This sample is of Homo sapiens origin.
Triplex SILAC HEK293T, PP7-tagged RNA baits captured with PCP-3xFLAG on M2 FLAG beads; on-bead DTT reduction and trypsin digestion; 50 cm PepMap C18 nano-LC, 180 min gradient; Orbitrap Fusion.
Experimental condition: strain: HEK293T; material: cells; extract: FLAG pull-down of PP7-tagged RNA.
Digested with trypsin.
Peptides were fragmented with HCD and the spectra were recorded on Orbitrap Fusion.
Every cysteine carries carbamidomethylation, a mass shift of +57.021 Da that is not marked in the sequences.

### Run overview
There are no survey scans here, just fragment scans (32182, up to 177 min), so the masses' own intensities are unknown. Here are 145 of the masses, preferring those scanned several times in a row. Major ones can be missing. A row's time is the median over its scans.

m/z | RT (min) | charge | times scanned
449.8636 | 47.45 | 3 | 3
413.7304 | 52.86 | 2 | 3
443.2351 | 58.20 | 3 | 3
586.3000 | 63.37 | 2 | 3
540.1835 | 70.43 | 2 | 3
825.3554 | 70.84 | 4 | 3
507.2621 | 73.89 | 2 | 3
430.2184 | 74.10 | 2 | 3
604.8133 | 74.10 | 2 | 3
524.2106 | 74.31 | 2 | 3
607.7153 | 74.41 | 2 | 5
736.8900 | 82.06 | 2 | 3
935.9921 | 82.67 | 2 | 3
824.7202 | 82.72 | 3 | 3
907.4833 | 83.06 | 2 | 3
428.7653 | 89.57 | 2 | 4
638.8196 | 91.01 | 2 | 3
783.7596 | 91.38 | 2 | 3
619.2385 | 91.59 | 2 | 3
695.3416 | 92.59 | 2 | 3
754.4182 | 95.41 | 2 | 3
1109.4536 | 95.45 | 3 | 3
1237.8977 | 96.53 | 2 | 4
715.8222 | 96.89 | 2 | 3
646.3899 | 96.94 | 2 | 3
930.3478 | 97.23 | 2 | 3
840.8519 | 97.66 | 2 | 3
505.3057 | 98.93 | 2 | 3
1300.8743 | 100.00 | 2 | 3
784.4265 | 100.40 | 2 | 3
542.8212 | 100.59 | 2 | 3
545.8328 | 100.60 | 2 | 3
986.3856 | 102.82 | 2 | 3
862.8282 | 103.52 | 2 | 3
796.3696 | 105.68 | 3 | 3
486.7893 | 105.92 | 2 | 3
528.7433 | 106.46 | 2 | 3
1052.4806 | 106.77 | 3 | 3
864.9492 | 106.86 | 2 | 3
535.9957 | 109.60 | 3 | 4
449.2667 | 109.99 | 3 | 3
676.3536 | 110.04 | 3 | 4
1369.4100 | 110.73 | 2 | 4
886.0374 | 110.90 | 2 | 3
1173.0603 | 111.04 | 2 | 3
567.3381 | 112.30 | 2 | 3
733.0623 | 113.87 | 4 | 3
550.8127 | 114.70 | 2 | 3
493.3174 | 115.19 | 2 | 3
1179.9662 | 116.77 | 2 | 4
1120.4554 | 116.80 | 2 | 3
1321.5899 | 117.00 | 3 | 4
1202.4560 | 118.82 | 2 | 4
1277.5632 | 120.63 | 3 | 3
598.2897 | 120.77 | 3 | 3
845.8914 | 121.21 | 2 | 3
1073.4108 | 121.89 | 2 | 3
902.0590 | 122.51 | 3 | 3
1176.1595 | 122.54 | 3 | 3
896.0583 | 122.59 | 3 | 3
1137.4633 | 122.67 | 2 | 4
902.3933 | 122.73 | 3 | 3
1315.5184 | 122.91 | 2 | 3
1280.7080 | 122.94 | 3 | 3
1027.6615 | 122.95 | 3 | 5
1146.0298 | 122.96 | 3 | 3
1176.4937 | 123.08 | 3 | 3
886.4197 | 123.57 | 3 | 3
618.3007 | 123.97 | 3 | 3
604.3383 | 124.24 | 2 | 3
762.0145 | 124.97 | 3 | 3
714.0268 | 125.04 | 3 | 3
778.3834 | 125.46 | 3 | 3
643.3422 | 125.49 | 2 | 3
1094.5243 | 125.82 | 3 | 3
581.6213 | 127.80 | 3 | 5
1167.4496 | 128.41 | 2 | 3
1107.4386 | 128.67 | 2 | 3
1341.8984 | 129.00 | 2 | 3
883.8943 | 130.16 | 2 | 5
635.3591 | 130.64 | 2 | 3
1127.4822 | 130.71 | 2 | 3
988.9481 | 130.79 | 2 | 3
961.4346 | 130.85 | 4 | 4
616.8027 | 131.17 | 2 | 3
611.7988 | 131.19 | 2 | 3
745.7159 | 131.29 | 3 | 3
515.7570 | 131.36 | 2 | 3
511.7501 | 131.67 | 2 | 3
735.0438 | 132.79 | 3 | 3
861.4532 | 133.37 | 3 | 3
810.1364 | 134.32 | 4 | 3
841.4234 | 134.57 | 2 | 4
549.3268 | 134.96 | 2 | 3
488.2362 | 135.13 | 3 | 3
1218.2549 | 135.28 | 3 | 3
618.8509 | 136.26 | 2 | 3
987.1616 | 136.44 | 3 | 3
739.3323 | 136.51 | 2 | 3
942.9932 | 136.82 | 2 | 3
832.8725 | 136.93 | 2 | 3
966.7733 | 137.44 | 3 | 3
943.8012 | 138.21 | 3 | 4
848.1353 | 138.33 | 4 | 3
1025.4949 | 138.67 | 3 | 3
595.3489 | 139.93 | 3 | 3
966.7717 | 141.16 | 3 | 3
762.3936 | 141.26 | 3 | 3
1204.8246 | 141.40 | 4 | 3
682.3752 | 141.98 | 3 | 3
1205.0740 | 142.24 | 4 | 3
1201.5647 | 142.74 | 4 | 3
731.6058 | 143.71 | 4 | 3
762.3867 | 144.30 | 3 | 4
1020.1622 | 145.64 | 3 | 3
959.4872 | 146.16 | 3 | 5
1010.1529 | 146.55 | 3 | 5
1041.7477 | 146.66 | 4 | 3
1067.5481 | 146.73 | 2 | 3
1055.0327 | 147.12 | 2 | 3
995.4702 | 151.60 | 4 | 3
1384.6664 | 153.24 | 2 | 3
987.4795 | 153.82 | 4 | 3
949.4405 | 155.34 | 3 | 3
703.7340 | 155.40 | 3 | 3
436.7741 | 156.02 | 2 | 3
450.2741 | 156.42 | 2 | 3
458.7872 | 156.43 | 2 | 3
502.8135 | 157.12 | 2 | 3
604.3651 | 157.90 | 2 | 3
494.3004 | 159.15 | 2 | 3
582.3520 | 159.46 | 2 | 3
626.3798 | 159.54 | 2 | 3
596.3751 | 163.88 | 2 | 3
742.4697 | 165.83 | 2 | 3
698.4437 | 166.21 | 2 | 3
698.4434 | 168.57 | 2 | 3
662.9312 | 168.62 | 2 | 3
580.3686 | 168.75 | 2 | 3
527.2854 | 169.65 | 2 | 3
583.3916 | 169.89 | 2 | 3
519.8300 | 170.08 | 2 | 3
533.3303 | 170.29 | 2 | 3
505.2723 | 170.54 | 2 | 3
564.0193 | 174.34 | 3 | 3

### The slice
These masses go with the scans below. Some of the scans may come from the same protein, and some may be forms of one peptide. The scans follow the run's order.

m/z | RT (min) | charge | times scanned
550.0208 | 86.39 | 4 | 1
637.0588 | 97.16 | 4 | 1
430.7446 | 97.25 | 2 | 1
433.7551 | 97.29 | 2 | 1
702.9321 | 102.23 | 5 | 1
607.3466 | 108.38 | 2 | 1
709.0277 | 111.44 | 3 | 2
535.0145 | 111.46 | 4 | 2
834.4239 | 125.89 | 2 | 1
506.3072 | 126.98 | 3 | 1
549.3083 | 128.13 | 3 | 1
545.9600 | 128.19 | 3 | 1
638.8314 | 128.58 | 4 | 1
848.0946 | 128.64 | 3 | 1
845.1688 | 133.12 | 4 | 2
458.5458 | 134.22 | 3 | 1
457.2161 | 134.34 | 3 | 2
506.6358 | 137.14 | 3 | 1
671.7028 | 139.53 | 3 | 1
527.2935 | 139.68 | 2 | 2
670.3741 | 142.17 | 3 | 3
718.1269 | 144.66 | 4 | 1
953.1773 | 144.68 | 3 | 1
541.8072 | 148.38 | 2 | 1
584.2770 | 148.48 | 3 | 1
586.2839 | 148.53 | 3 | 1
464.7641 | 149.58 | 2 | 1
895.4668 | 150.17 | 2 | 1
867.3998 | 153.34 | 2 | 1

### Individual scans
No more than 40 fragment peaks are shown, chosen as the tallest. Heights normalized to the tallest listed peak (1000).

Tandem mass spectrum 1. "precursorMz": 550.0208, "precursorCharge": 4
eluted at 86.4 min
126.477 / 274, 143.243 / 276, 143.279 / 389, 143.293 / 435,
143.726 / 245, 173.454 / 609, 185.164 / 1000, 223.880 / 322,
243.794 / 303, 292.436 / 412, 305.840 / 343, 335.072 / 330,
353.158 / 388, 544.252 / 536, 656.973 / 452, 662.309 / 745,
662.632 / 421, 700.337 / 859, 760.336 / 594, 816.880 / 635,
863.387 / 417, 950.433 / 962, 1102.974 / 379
Candidate: VLTNHIHTGHHSSMFWMR[Label:13C(6)]
Posterior probability: 0.85
Protein: Protein arginine N-methyltransferase 5 (PRMT5, O14744)
Marked peaks:
863.387	y6
950.433	y7
544.252	y8++
760.336	y12++
816.880	y13++
662.309	y16+++
185.164	a2
353.158	internal TNH

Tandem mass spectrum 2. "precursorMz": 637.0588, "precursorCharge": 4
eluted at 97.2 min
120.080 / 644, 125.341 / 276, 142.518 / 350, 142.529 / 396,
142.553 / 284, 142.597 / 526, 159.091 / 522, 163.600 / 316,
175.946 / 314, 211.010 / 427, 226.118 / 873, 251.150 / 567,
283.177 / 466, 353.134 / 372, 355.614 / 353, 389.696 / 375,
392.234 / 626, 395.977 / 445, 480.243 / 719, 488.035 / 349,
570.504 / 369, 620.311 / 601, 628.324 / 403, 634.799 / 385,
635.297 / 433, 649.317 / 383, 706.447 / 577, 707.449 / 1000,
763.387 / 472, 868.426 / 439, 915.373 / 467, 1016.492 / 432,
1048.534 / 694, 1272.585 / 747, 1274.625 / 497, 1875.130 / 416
Candidate: LHNFHQLSAPQPCFTFSHPNR[Label:13C(6)15N(4)]
Posterior probability: 0.90
Protein: Protein arginine N-methyltransferase 5 (PRMT5, O14744)
Marked peaks:
620.311	y5
868.426	y7
1272.585	y10
251.150	b2
649.317	b5
1048.534	b9
480.243	b8-H2O++
628.324	b11-H2O++
120.080	imm F

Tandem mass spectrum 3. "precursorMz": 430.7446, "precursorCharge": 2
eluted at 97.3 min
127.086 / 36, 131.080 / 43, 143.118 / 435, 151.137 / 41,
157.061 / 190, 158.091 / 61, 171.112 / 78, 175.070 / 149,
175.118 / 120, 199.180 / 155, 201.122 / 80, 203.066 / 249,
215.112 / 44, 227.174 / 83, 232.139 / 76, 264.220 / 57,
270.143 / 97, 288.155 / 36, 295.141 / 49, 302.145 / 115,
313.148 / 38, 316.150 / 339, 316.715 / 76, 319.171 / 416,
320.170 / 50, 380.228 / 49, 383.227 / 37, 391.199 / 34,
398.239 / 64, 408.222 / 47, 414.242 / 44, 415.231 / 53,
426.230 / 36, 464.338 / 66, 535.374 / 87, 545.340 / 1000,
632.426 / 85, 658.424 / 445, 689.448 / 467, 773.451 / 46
Candidate: SDLLLSGR
Posterior probability: 0.98
Protein: Protein arginine N-methyltransferase 5 (PRMT5, O14744)
Marked peaks:
175.118	y1
232.139	y2
319.171	y3
545.340	y5
658.424	y6
773.451	y7
203.066	b2
316.150	b3
158.091	y1-NH3
215.112	y2-NH3
302.145	y3-NH3
414.242	y4-H2O
415.231	y4-NH3
175.070	a2
288.155	a3
199.180	internal LL-CO
201.122	internal LS
227.174	internal LL

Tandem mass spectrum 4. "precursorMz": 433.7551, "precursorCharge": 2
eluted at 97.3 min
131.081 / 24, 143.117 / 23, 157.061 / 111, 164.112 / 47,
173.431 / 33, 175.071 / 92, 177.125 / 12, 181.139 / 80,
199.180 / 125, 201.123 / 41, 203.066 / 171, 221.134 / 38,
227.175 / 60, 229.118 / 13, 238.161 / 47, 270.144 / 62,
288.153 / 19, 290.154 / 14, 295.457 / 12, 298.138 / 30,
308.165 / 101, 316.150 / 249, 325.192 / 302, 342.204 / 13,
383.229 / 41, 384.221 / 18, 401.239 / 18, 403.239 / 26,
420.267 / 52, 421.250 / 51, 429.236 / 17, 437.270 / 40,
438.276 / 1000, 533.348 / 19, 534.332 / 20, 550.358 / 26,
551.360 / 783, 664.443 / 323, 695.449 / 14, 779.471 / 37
Relative to scan 3, this peptide measures about 6.02 Da heavier. Recurring here: that scan's b2 and b3. Moved by the same mass: scan 3's y1 to 181.139, y2 to 238.161, y3 to 325.192, y5 to 551.360, y6 to 664.443.
Candidate: SDLLLSGR[Label:13C(6)]
Posterior probability: 0.99
Protein: Protein arginine N-methyltransferase 5 (PRMT5, O14744)
Marked peaks:
181.139	y1
238.161	y2
325.192	y3
438.276	y4
551.360	y5
664.443	y6
779.471	y7
203.066	b2
316.150	b3
429.236	b4
164.112	y1-NH3
221.134	y2-NH3
308.165	y3-NH3
420.267	y4-H2O
421.250	y4-NH3
533.348	y5-H2O
534.332	y5-NH3
298.138	b3-H2O
175.071	a2
288.153	a3
401.239	a4
199.180	internal LL-CO
201.123	internal LS
227.175	internal LL
229.118	internal DL
342.204	internal DLL

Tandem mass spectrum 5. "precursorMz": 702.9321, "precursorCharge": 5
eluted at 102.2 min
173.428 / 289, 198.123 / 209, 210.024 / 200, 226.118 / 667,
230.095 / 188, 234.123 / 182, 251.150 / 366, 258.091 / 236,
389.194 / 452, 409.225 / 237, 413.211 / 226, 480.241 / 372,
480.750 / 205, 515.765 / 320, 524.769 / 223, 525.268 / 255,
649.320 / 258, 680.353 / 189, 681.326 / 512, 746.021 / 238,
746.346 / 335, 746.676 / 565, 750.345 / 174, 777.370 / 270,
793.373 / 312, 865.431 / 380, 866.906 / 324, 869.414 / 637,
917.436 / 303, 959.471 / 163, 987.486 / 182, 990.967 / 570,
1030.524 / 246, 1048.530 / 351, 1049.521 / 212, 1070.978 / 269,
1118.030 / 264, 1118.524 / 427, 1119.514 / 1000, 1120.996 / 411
Relative to scan 2, the neutral mass is about 965.42 Da heavier. The peaks in common include that scan's b2, b5 and b9.
Candidate: LHNFHQLSAPQPCFTFSHPNR[Label:13C(6)15N(4)]DPMIDNNR[Label:13C(6)15N(4)]
Posterior probability: 0.90
Protein: Protein arginine N-methyltransferase 5 (PRMT5, O14744)
Marked peaks:
413.211	y3
869.414	y7
681.326	y11++
793.373	y13++
866.906	y14++
917.436	y15++
990.967	y16++
1070.978	y17++
1119.514	y18++
746.676	y18+++
251.150	b2
649.320	b5
777.370	b6
389.194	b6++
1048.530	b9
524.769	b9++
959.471	b8-H2O
480.241	b8-H2O++
1030.524	b9-H2O
515.765	b9-H2O++
198.123	internal PQ-CO
226.118	internal PQ
230.095	internal PC-CO
258.091	internal PC
525.268	b9++ isotope

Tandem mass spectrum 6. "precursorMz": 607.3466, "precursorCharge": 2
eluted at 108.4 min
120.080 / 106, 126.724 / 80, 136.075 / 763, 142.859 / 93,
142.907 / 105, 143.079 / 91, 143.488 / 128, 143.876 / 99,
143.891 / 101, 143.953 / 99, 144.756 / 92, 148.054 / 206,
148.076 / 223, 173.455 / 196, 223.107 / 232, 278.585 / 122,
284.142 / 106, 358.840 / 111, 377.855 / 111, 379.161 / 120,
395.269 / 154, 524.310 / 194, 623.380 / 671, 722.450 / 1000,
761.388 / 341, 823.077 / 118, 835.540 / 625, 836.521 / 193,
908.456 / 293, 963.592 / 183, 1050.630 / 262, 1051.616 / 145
Candidate: YSQLVVETIR[Label:13C(6)]
Posterior probability: 0.99
Protein: Histone H1.10 (H1-10, Q92522)
Marked peaks:
395.269	y3
524.310	y4
623.380	y5
722.450	y6
835.540	y7
963.592	y8
1050.630	y9
379.161	b3
223.107	a2
136.075	imm Y

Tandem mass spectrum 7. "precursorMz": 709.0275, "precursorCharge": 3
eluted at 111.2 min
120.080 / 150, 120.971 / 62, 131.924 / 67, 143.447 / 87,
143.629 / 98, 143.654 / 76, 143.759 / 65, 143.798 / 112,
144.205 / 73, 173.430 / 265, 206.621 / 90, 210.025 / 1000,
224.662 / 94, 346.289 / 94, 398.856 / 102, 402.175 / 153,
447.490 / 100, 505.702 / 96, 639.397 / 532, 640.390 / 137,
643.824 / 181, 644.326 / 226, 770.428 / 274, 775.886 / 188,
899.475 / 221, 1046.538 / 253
Candidate: EK[Label:2H(4)]DR[Label:13C(6)]DPEAQFEMPYVVR[Label:13C(6)]
Posterior probability: 0.90
Protein: Protein arginine N-methyltransferase 5 (PRMT5, O14744)
Marked peaks:
639.397	y5
770.428	y6
899.475	y7
1046.538	y8
120.080	imm F

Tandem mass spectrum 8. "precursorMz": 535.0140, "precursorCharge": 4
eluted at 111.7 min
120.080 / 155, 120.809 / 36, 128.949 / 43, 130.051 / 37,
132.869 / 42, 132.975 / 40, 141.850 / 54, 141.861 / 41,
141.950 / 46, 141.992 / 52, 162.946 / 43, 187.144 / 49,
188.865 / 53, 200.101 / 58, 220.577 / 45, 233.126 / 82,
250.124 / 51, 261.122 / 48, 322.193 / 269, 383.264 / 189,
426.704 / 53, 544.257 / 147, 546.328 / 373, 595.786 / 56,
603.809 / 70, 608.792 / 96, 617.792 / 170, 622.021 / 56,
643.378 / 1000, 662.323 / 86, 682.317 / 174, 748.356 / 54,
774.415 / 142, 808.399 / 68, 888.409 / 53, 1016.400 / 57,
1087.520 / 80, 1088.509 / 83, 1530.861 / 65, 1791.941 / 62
Candidate: EK[Label:13C(6)15N(2)]DR[Label:13C(6)15N(4)]DPEAQFEMPYVVR[Label:13C(6)15N(4)]
Posterior probability: 0.99
Protein: Protein arginine N-methyltransferase 5 (PRMT5, O14744)
Marked peaks:
383.264	y3
546.328	y4
643.378	y5
322.193	y5++
774.415	y6
662.323	b5
888.409	b7
1087.520	b9
544.257	b9++
617.792	b10++
682.317	b11++
608.792	b10-H2O++
200.101	internal AQ
233.126	internal PY-CO
261.122	internal PY
120.080	imm F

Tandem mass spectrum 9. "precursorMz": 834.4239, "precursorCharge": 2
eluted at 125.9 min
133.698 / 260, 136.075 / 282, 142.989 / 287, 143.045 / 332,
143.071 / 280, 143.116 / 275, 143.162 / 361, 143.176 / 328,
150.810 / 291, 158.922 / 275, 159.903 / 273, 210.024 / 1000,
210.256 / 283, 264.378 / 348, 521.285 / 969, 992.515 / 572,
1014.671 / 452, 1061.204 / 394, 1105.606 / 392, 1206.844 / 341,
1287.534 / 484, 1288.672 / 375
Candidate: EAQSFISAAIEPESGK[Label:2H(4)]
Posterior probability: 0.60
Protein: Splicing regulatory glutamine/lysine-rich protein 1 (SREK1, Q8WXA9), if the peptide is right
Marked peaks:
521.285	y5
992.515	y10
1105.606	y11

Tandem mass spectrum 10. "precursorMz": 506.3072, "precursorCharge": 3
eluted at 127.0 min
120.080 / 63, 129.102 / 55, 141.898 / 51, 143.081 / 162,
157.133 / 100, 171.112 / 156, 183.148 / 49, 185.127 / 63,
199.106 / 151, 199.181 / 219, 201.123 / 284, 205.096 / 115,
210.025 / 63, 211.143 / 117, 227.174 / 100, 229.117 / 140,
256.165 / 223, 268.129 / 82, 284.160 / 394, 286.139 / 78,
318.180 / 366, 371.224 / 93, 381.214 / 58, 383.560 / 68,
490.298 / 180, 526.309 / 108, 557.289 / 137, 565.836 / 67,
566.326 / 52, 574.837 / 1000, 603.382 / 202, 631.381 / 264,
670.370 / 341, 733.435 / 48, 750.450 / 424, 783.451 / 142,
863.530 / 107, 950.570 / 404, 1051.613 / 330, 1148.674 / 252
Candidate: AAILPTSIFLTNKK
Posterior probability: 0.99
Protein: Protein arginine N-methyltransferase 5 (PRMT5, O14744)
Marked peaks:
490.298	y4
603.382	y5
750.450	y6
863.530	y7
950.570	y8
1051.613	y9
526.309	y9++
1148.674	y10
574.837	y10++
631.381	y11++
143.081	b2
256.165	b3
129.102	y1-H2O
565.836	y10-H2O++
566.326	y10-NH3++
157.133	internal AI-CO
171.112	internal PT-CO
183.148	internal LP-CO
185.127	internal AI
199.106	internal PT
199.181	internal IL-CO
201.123	internal SI
211.143	internal LP
227.174	internal IL
268.129	internal PTS-H2O
286.139	internal PTS
120.080	imm F

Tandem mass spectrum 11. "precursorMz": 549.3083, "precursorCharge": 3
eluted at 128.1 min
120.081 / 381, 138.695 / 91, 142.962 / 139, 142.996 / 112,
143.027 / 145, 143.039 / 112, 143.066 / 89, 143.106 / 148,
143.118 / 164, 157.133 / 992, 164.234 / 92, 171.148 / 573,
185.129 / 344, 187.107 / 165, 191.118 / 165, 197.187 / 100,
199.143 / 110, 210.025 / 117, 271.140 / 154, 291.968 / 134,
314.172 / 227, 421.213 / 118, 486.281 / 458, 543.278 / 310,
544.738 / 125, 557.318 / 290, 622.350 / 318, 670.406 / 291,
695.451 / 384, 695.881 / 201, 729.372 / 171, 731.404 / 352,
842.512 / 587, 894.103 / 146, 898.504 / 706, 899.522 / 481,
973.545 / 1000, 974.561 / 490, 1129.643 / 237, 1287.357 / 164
Candidate: ALAFNGVMFGDR[Label:13C(6)]PLK[Label:2H(4)]
Posterior probability: 0.99
Protein: Splicing regulatory glutamine/lysine-rich protein 1 (SREK1, Q8WXA9)
Marked peaks:
695.451	y6
842.512	y7
973.545	y8
1129.643	y10
622.350	y11++
695.881	y12++
731.404	y13++
185.129	b2
157.133	a2
271.140	internal NGV
120.081	imm F

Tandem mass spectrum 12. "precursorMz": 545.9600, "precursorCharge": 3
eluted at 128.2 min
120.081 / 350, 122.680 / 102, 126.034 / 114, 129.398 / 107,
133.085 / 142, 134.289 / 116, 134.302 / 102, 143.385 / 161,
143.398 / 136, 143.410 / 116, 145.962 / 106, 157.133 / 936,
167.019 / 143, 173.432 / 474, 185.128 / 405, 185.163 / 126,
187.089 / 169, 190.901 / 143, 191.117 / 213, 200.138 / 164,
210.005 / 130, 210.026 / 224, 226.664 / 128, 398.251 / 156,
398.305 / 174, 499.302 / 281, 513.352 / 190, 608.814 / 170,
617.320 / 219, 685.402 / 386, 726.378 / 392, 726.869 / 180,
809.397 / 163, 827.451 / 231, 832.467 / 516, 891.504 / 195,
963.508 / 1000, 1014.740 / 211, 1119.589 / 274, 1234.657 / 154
Relative to scan 11, the neutral mass is about 10.04 Da lighter. Shared peaks include that scan's b2. Shifted by that mass, divided by the ion's charge: scan 11's y6 to 685.402, y7 to 832.467, y8 to 963.508, y10 to 1119.589, y11++ to 617.320.
Candidate: ALAFNGVMFGDRPLK
Posterior probability: 0.99
Protein: Splicing regulatory glutamine/lysine-rich protein 1 (SREK1, Q8WXA9)
Marked peaks:
513.352	y4
685.402	y6
832.467	y7
963.508	y8
1119.589	y10
617.320	y11++
726.378	y13++
185.128	b2
608.814	y11-NH3++
157.133	a2
120.081	imm F

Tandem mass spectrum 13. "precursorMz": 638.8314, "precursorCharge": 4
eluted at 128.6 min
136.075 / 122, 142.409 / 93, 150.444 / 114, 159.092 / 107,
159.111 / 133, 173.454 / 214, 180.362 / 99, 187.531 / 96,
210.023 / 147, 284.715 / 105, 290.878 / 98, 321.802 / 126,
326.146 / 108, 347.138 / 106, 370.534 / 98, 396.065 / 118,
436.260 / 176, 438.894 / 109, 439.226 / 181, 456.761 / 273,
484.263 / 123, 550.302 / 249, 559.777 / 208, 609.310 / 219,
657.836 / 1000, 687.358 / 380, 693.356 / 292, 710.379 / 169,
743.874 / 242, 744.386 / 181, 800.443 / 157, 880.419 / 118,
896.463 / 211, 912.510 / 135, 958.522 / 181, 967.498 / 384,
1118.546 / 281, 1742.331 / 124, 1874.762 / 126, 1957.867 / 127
Candidate: K[Label:2H(4)]VWYEWAVTAPVCSAIHNPTGR[Label:13C(6)]
Posterior probability: 0.99
Protein: Protein arginine N-methyltransferase 5 (PRMT5, O14744)
Marked peaks:
436.260	y4
550.302	y5
687.358	y6
800.443	y7
958.522	y9
1118.546	y10
559.777	y10++
609.310	y11++
657.836	y12++
438.894	y12+++
693.356	y13++
743.874	y14++
710.379	b5
896.463	b6
967.498	b7
347.138	internal VCS
136.075	imm Y
159.092	imm W

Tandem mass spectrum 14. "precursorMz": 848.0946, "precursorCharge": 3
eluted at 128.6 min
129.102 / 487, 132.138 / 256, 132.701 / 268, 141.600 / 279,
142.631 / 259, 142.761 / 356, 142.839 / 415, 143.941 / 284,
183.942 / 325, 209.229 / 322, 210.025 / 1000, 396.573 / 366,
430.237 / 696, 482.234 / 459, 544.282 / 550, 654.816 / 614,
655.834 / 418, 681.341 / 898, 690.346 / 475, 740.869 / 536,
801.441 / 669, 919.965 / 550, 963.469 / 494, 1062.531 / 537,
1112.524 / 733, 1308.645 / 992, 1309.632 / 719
Candidate: KVWYEWAVTAPVCSAIHNPTGR
Posterior probability: 0.90
Protein: Protein arginine N-methyltransferase 5 (PRMT5, O14744)
Marked peaks:
430.237	y4
544.282	y5
681.341	y6
1112.524	y10
1308.645	y12
690.346	y13++
740.869	y14++
963.469	b7
482.234	b7++
1062.531	b8

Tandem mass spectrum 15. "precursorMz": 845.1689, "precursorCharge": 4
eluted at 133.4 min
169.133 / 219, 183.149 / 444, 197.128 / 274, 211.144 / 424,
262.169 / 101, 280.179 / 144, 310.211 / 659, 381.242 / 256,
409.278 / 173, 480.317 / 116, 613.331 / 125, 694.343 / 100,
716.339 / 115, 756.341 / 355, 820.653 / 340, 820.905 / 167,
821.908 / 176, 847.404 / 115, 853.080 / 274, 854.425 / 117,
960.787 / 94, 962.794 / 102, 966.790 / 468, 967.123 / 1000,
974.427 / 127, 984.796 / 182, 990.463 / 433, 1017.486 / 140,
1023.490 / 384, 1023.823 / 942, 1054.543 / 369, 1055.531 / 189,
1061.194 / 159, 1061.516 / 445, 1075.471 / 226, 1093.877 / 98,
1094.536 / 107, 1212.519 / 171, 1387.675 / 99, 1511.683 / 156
Candidate: VPLVAPEDLR[Label:13C(6)]DDIIENAPTTHTEEYSGEEK[Label:2H(4)]
Posterior probability: 0.90
Protein: Protein arginine N-methyltransferase 5 (PRMT5, O14744)
Marked peaks:
280.179	y2
716.339	y6
974.427	y8
1075.471	y9
1212.519	y10
1511.683	y13
756.341	y13++
853.080	y22+++
966.790	y25+++
990.463	y26+++
1023.490	y27+++
1061.194	y28+++
197.128	b2
310.211	b3
409.278	b4
480.317	b5
262.169	y2-H2O
1017.486	y18-H2O++
169.133	a2
183.149	internal PL-CO
211.144	internal PL
967.123	y25+++ isotope
1023.823	y27+++ isotope

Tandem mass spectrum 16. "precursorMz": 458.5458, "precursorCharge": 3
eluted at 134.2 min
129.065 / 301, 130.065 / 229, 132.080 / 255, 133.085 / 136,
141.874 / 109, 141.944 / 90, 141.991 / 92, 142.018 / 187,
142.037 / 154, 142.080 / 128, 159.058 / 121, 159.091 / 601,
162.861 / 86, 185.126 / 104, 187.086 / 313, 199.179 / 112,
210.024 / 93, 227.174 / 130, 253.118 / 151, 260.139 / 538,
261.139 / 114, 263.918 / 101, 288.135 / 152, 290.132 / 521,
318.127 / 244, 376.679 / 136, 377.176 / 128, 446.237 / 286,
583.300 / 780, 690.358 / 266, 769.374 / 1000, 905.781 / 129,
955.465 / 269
Candidate: TWMWWHNFR[Label:13C(6)15N(4)]
Posterior probability: 0.99
Protein: Protein arginine N-methyltransferase 5 (PRMT5, O14744)
Marked peaks:
185.126	y1
446.237	y3
583.300	y4
769.374	y5
955.465	y6
288.135	b2
376.679	y5-NH3++
260.139	a2
290.132	internal WM-CO
318.127	internal WM
159.091	imm W

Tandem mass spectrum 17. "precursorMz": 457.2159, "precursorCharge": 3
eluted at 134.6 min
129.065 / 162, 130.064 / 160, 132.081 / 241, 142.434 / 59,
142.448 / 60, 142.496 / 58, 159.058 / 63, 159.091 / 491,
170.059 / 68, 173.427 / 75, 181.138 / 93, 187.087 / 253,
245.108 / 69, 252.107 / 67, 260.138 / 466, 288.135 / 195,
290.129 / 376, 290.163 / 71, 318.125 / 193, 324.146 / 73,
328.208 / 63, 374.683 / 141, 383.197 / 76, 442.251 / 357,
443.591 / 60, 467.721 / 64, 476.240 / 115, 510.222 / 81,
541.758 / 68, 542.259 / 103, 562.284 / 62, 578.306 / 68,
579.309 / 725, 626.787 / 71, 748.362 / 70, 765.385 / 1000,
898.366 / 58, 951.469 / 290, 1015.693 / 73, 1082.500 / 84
Relative to scan 16, this peptide measures about 3.99 Da lighter. Recurring here: that scan's b2. Moved by the same mass: scan 16's y1 to 181.138, y3 to 442.251, y4 to 579.309, y5 to 765.385, y6 to 951.469.
Candidate: TWMWWHNFR[Label:13C(6)]
Posterior probability: 0.99
Protein: Protein arginine N-methyltransferase 5 (PRMT5, O14744)
Marked peaks:
181.138	y1
328.208	y2
442.251	y3
579.309	y4
290.163	y4++
765.385	y5
383.197	y5++
951.469	y6
476.240	y6++
1082.500	y7
541.758	y7++
288.135	b2
562.284	y4-NH3
748.362	y5-NH3
374.683	y5-NH3++
467.721	y6-NH3++
260.138	a2
252.107	internal HN
318.125	internal WM
324.146	internal WH
510.222	internal WWH
159.091	imm W

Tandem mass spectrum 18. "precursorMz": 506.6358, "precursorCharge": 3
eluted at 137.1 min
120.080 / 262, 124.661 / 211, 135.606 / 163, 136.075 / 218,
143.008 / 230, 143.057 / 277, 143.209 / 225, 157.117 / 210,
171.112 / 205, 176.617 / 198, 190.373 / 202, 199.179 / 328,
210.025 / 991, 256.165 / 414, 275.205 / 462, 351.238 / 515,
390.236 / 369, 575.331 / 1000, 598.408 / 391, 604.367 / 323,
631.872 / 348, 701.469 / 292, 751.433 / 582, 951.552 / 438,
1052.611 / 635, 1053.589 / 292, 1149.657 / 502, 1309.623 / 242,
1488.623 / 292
Relative to scan 10, the neutral mass is about 0.99 Da heavier. The peaks in common include that scan's b3. Moved by the same mass: scan 10's y5 to 604.367, y6 to 751.433, y8 to 951.552, y9 to 1052.611, y10 to 1149.657.
Candidate: AAILPTSIFLTN[Deamidated]KK
Posterior probability: 0.98
Protein: Protein arginine N-methyltransferase 5 (PRMT5, O14744)
Marked peaks:
275.205	y2
390.236	y3
604.367	y5
751.433	y6
951.552	y8
1052.611	y9
1149.657	y10
575.331	y10++
631.872	y11++
256.165	b3
351.238	b4-H2O
120.080	imm F

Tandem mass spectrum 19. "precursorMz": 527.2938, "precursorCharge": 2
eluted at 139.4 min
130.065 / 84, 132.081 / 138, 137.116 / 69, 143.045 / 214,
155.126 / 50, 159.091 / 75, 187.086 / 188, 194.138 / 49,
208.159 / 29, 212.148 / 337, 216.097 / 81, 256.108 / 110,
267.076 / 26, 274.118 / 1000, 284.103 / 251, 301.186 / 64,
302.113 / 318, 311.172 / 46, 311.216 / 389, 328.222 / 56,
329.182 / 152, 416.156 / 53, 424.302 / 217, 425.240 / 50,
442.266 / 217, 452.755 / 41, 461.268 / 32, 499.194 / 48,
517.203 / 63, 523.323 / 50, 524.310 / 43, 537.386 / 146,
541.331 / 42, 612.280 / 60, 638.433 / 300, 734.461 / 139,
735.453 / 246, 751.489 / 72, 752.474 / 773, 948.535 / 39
Candidate: DWNTLIVGK[Label:13C(6)15N(2)]
Posterior probability: 0.99
Protein: Protein arginine N-methyltransferase 5 (PRMT5, O14744)
Marked peaks:
155.126	y1
212.148	y2
311.216	y3
424.302	y4
537.386	y5
638.433	y6
752.474	y7
302.113	b2
416.156	b3
517.203	b4
137.116	y1-H2O
194.138	y2-H2O
734.461	y7-H2O
735.453	y7-NH3
461.268	y8-NH3++
284.103	b2-H2O
499.194	b4-H2O
612.280	b5-H2O
274.118	a2
216.097	internal NT
311.172	internal NTL-H2O
328.222	internal TLI
329.182	internal NTL
442.266	internal NTLI
159.091	imm W

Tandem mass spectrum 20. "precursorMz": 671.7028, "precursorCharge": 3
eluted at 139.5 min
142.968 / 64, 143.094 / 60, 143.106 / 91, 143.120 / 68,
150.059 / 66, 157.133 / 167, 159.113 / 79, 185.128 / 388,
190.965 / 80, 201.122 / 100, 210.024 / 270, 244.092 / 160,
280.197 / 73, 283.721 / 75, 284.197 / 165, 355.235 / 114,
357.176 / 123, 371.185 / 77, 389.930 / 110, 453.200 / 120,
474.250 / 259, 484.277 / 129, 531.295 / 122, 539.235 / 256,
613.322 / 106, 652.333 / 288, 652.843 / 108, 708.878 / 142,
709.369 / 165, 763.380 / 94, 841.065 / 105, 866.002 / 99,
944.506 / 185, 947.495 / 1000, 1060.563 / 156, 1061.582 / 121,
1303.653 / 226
Candidate: IAVALEIGADLPSNHVIDR[Label:13C(6)15N(4)]
Posterior probability: 0.90
Protein: Protein arginine N-methyltransferase 5 (PRMT5, O14744)
Marked peaks:
947.495	y8
474.250	y8++
1060.563	y9
1303.653	y12
652.333	y12++
708.878	y13++
185.128	b2
284.197	b3
355.235	b4
157.133	a2
244.092	internal GAD
357.176	internal IGAD

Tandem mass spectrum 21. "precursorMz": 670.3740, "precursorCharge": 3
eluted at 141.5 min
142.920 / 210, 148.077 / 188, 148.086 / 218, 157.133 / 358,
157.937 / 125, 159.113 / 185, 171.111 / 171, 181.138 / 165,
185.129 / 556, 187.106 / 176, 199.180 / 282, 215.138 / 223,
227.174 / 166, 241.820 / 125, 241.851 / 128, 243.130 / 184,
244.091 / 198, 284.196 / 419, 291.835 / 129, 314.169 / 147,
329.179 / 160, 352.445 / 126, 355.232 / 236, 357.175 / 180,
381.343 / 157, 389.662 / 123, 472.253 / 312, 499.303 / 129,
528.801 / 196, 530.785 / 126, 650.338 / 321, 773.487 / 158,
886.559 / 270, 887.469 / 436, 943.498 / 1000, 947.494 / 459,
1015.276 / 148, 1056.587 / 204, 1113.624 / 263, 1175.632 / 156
Compared with scan 20, this peptide measures about 3.99 Da lighter. Shared peaks include scan 20's b2, b3 and b4. Moved by the same mass, divided by the ion's charge: scan 20's y8 to 943.498, y8++ to 472.253, y9 to 1056.587, y12++ to 650.338.
Candidate: IAVALEIGADLPSNHVIDR[Label:13C(6)]
Posterior probability: 0.90
Protein: Protein arginine N-methyltransferase 5 (PRMT5, O14744)
Marked peaks:
181.138	y1
943.498	y8
472.253	y8++
1056.587	y9
528.801	y9++
650.338	y12++
185.129	b2
284.196	b3
355.232	b4
157.133	a2
244.091	internal GAD
314.169	internal ALE
357.175	internal IGAD

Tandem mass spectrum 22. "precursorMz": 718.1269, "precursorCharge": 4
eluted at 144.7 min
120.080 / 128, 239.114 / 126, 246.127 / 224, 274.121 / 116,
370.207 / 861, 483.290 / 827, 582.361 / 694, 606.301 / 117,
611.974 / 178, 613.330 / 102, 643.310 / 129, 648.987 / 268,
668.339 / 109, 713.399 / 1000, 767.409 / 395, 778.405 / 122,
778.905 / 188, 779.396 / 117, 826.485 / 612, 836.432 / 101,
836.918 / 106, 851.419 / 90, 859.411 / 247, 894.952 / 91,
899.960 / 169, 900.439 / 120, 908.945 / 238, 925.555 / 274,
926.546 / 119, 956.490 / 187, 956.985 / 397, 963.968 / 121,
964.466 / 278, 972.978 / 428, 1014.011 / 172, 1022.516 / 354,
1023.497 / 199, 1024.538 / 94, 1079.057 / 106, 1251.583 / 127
Candidate: CLLDR[Label:13C(6)15N(4)]VPEEEK[Label:13C(6)15N(2)]DTNVQVLMVLGAGR[Label:13C(6)15N(4)]
Posterior probability: 0.99
Protein: Protein arginine N-methyltransferase 5 (PRMT5, O14744)
Marked peaks:
370.207	y4
483.290	y5
582.361	y6
713.399	y7
826.485	y8
925.555	y9
274.121	b2
668.339	b5
767.409	b6
1251.583	b10
859.411	b14++
908.945	b15++
606.301	b15+++
972.978	b16++
648.987	b16+++
1022.516	b17++
1079.057	b18++
900.439	b15-NH3++
963.968	b16-H2O++
964.466	b16-NH3++
1014.011	b17-NH3++
246.127	a2

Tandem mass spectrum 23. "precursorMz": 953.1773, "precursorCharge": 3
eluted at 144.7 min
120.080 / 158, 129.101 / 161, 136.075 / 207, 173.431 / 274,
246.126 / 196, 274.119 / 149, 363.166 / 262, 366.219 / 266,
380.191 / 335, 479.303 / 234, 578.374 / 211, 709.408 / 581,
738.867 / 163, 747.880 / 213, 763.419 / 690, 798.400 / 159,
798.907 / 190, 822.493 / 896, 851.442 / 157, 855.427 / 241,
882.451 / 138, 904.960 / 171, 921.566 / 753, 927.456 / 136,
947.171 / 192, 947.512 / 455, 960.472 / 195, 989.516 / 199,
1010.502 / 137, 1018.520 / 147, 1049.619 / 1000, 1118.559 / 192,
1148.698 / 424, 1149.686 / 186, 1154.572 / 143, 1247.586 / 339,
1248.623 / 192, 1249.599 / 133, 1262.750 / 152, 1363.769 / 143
Candidate: CLLDR[Label:13C(6)]VPEEEK[Label:2H(4)]DTNVQVLMVLGAGR[Label:13C(6)]
Posterior probability: 0.99
Protein: Protein arginine N-methyltransferase 5 (PRMT5, O14744)
Marked peaks:
366.219	y4
479.303	y5
578.374	y6
709.408	y7
822.493	y8
921.566	y9
1049.619	y10
1148.698	y11
1262.750	y12
1363.769	y13
274.119	b2
763.419	b6
989.516	b8
1118.559	b9
1247.586	b10
747.880	b12++
798.400	b13++
855.427	b14++
904.960	b15++
1018.520	b17++
738.867	b12-H2O++
960.472	b16-NH3++
246.126	a2
947.171	p-H2O+++
947.512	p-NH3+++
798.907	b13++ isotope

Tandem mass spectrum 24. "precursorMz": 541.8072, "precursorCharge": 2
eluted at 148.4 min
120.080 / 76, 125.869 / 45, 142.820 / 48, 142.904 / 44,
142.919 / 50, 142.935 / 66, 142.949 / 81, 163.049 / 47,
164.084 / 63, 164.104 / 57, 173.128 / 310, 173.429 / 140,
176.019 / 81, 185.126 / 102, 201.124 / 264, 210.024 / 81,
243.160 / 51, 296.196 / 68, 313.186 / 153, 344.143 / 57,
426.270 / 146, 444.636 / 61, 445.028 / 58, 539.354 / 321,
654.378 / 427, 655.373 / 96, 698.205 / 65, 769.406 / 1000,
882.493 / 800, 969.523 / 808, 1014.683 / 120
Candidate: LSLDDLLQR[Label:13C(6)15N(4)]
Posterior probability: 0.99
Protein: Multifunctional protein CAD (CAD, P27708)
Marked peaks:
185.126	y1
313.186	y2
426.270	y3
539.354	y4
654.378	y5
769.406	y6
882.493	y7
969.523	y8
201.124	b2
296.196	b3-H2O
173.128	a2
344.143	internal LDD

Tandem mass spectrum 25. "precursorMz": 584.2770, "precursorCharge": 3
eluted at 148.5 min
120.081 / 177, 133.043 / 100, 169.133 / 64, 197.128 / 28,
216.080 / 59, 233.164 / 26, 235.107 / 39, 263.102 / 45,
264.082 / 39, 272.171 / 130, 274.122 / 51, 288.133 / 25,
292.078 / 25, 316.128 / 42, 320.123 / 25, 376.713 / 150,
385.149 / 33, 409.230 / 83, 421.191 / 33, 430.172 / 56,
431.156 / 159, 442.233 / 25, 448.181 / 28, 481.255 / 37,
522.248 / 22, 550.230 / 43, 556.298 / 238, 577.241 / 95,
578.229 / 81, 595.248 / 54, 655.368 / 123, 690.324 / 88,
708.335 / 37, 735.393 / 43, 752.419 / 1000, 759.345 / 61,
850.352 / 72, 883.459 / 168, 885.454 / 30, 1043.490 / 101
Candidate: QGFDFLCMPVFHPR
Posterior probability: 0.99
Protein: Protein arginine N-methyltransferase 5 (PRMT5, O14744)
Marked peaks:
272.171	y2
409.230	y3
556.298	y4
655.368	y5
752.419	y6
376.713	y6++
883.459	y7
442.233	y7++
1043.490	y8
522.248	y8++
448.181	b4
595.248	b5
708.335	b6
735.393	y6-NH3
316.128	b3-NH3
430.172	b4-H2O
431.156	b4-NH3
577.241	b5-H2O
578.229	b5-NH3
690.324	b6-H2O
850.352	b7-H2O
169.133	internal PV-CO
197.128	internal PV
235.107	internal FD-CO
263.102	internal FD
264.082	internal CM-CO
274.122	internal LC
292.078	internal CM
320.123	internal GFD
421.191	internal FLC
481.255	internal PVFH
120.081	imm F
133.043	imm C(cam)

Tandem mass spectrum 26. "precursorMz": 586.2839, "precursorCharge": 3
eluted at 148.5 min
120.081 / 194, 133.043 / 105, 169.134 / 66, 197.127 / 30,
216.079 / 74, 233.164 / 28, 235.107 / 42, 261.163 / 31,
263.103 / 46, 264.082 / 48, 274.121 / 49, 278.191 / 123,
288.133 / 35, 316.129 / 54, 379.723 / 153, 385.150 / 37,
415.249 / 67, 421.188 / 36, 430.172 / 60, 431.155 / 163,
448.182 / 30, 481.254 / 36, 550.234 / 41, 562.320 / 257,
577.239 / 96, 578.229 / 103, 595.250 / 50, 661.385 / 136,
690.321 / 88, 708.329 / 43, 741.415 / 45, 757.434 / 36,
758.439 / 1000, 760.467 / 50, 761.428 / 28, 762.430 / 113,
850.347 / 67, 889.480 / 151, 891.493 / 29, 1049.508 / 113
Against scan 25, the neutral mass is about 6.02 Da heavier. Shared peaks include that scan's b4, b5 and b6. Shifted by that mass: scan 25's y2 to 278.191, y3 to 415.249, y4 to 562.320, y5 to 661.385, y6 to 758.439.
Candidate: QGFDFLCMPVFHPR[Label:13C(6)]
Posterior probability: 0.99
Protein: Protein arginine N-methyltransferase 5 (PRMT5, O14744)
Marked peaks:
278.191	y2
415.249	y3
562.320	y4
661.385	y5
758.439	y6
379.723	y6++
889.480	y7
1049.508	y8
448.182	b4
595.250	b5
708.329	b6
261.163	y2-NH3
741.415	y6-NH3
316.129	b3-NH3
430.172	b4-H2O
431.155	b4-NH3
577.239	b5-H2O
578.229	b5-NH3
690.321	b6-H2O
850.347	b7-H2O
169.134	internal PV-CO
197.127	internal PV
235.107	internal FD-CO
263.103	internal FD
274.121	internal LC
421.188	internal FLC
481.254	internal PVFH
120.081	imm F
133.043	imm C(cam)

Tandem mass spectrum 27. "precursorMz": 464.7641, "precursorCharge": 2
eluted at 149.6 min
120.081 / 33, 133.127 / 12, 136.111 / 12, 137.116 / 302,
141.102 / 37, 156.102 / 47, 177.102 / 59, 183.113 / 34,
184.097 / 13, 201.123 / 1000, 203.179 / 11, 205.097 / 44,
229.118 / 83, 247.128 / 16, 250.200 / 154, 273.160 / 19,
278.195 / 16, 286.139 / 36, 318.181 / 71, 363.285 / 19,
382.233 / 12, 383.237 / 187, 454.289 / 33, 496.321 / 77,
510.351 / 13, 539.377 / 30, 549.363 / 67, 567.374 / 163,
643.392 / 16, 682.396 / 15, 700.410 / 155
Candidate: DIGFIK[Label:13C(6)15N(2)]LD
Posterior probability: 0.99
Protein: Small ribosomal subunit protein uS14 (RPS29, P62273)
Marked peaks:
247.128	y2
383.237	y3
496.321	y4
643.392	y5
700.410	y6
229.118	b2
286.139	b3
682.396	b6
201.123	a2
177.102	internal GF-CO
205.097	internal GF
250.200	internal IK[Label:13C(6)15N(2)]
318.181	internal IGF
363.285	internal IK[Label:13C(6)15N(2)]L
454.289	internal GFIK[Label:13C(6)15N(2)]
510.351	internal FIK[Label:13C(6)15N(2)]L
120.081	imm F

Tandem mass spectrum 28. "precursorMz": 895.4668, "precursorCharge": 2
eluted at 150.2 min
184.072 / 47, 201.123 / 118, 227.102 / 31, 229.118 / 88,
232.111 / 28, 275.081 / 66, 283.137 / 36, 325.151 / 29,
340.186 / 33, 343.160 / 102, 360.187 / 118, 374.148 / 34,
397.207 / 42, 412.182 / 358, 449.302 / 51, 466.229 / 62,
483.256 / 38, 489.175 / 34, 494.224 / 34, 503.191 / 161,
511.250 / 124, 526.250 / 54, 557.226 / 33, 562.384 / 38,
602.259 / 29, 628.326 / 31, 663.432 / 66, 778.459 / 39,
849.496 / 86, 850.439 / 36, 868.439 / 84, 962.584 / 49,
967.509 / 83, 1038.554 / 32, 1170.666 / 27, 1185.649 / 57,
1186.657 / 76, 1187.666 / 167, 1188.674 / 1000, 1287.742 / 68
Candidate: DLNCVPEIADTLGAVAK[Label:2H(4)]
Posterior probability: 0.99
Protein: Protein arginine N-methyltransferase 5 (PRMT5, O14744)
Marked peaks:
449.302	y5
562.384	y6
663.432	y7
778.459	y8
849.496	y9
962.584	y10
1188.674	y12
1287.742	y13
229.118	b2
343.160	b3
503.191	b4
602.259	b5
1170.666	y12-H2O
325.151	b3-H2O
201.123	a2
227.102	internal PE
275.081	internal NC
340.186	internal PEI
374.148	internal NCV
526.250	internal PEIAD

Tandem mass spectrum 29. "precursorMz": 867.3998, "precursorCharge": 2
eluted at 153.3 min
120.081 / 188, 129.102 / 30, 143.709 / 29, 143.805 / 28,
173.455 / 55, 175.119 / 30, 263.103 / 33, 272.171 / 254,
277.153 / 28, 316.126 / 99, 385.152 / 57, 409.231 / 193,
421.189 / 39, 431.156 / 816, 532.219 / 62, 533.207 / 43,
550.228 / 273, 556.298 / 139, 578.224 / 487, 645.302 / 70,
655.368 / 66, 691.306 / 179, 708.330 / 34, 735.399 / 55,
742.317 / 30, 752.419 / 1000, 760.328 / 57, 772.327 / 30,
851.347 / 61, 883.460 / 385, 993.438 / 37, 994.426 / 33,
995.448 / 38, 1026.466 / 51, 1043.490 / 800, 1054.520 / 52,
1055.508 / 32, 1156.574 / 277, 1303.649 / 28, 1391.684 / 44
Relative to scan 25, this peptide measures about 17.02 Da lighter. Shared peaks include that scan's y2, y3, y4, y5, y6, y7 and y8. Moved by the same mass: scan 25's b4 to 431.156, b5 to 578.224, b6 to 691.306.
Candidate: [Gln->pyro-Glu]-QGFDFLCMPVFHPR
Posterior probability: 0.99
Protein: Protein arginine N-methyltransferase 5 (PRMT5, O14744)
Marked peaks:
175.119	y1
272.171	y2
409.231	y3
556.298	y4
655.368	y5
752.419	y6
883.460	y7
1043.490	y8
1156.574	y9
1303.649	y10
316.126	b3
431.156	b4
578.224	b5
691.306	b6
851.347	b7
735.399	y6-NH3
1026.466	y8-NH3
550.228	a5
263.103	internal FD
421.189	internal FLC
120.081	imm F

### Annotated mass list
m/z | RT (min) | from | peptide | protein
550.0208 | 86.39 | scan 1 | VLTNHIHTGHHSSMFWMR[Label:13C(6)] | PRMT5
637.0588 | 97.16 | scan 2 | LHNFHQLSAPQPCFTFSHPNR[Label:13C(6)15N(4)] | PRMT5
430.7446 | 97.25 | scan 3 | SDLLLSGR | PRMT5
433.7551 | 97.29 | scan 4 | SDLLLSGR[Label:13C(6)] | PRMT5
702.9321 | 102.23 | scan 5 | LHNFHQLSAPQPCFTFSHPNR[Label:13C(6)15N(4)]DPMIDNNR[Label:13C(6)15N(4)] | PRMT5
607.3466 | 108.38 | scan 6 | YSQLVVETIR[Label:13C(6)] | H1-10
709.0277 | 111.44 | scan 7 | EK[Label:2H(4)]DR[Label:13C(6)]DPEAQFEMPYVVR[Label:13C(6)] | PRMT5
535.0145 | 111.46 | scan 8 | EK[Label:13C(6)15N(2)]DR[Label:13C(6)15N(4)]DPEAQFEMPYVVR[Label:13C(6)15N(4)] | PRMT5
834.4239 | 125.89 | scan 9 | EAQSFISAAIEPESGK[Label:2H(4)] (uncertain) | SREK1, if the peptide is right
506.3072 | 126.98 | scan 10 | AAILPTSIFLTNKK | PRMT5
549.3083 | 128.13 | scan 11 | ALAFNGVMFGDR[Label:13C(6)]PLK[Label:2H(4)] | SREK1
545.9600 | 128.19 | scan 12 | ALAFNGVMFGDRPLK | SREK1
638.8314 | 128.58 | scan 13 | K[Label:2H(4)]VWYEWAVTAPVCSAIHNPTGR[Label:13C(6)] | PRMT5
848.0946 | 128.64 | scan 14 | KVWYEWAVTAPVCSAIHNPTGR | PRMT5
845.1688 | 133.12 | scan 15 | VPLVAPEDLR[Label:13C(6)]DDIIENAPTTHTEEYSGEEK[Label:2H(4)] | PRMT5
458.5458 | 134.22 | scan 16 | TWMWWHNFR[Label:13C(6)15N(4)] | PRMT5
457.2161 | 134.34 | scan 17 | TWMWWHNFR[Label:13C(6)] | PRMT5
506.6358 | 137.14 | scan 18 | AAILPTSIFLTN[Deamidated]KK | PRMT5
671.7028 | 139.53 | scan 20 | IAVALEIGADLPSNHVIDR[Label:13C(6)15N(4)] | PRMT5
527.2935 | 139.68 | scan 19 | DWNTLIVGK[Label:13C(6)15N(2)] | PRMT5
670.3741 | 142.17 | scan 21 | IAVALEIGADLPSNHVIDR[Label:13C(6)] | PRMT5
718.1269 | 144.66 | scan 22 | CLLDR[Label:13C(6)15N(4)]VPEEEK[Label:13C(6)15N(2)]DTNVQVLMVLGAGR[Label:13C(6)15N(4)] | PRMT5
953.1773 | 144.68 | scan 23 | CLLDR[Label:13C(6)]VPEEEK[Label:2H(4)]DTNVQVLMVLGAGR[Label:13C(6)] | PRMT5
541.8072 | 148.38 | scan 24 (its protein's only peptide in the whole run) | LSLDDLLQR[Label:13C(6)15N(4)] | CAD (rests on one peptide)
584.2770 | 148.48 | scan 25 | QGFDFLCMPVFHPR | PRMT5
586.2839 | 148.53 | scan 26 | QGFDFLCMPVFHPR[Label:13C(6)] | PRMT5
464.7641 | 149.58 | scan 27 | DIGFIK[Label:13C(6)15N(2)]LD | RPS29
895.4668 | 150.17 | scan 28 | DLNCVPEIADTLGAVAK[Label:2H(4)] | PRMT5
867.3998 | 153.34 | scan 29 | [Gln->pyro-Glu]-QGFDFLCMPVFHPR | PRMT5

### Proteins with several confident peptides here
- Scans 1, 2, 3, 4, 5, 7, 8, 10, 13, 14, 15, 16, 17, 18, 19, 20, 21, 22, 23, 25, 26, 28 and 29: 14 peptides of Protein arginine N-methyltransferase 5 (PRMT5, O14744). These scans cover residues 19-49, 69-85, 137-193, 202-220, 228-241, 344-368, 489-534 and 610-631 of its 637 residues.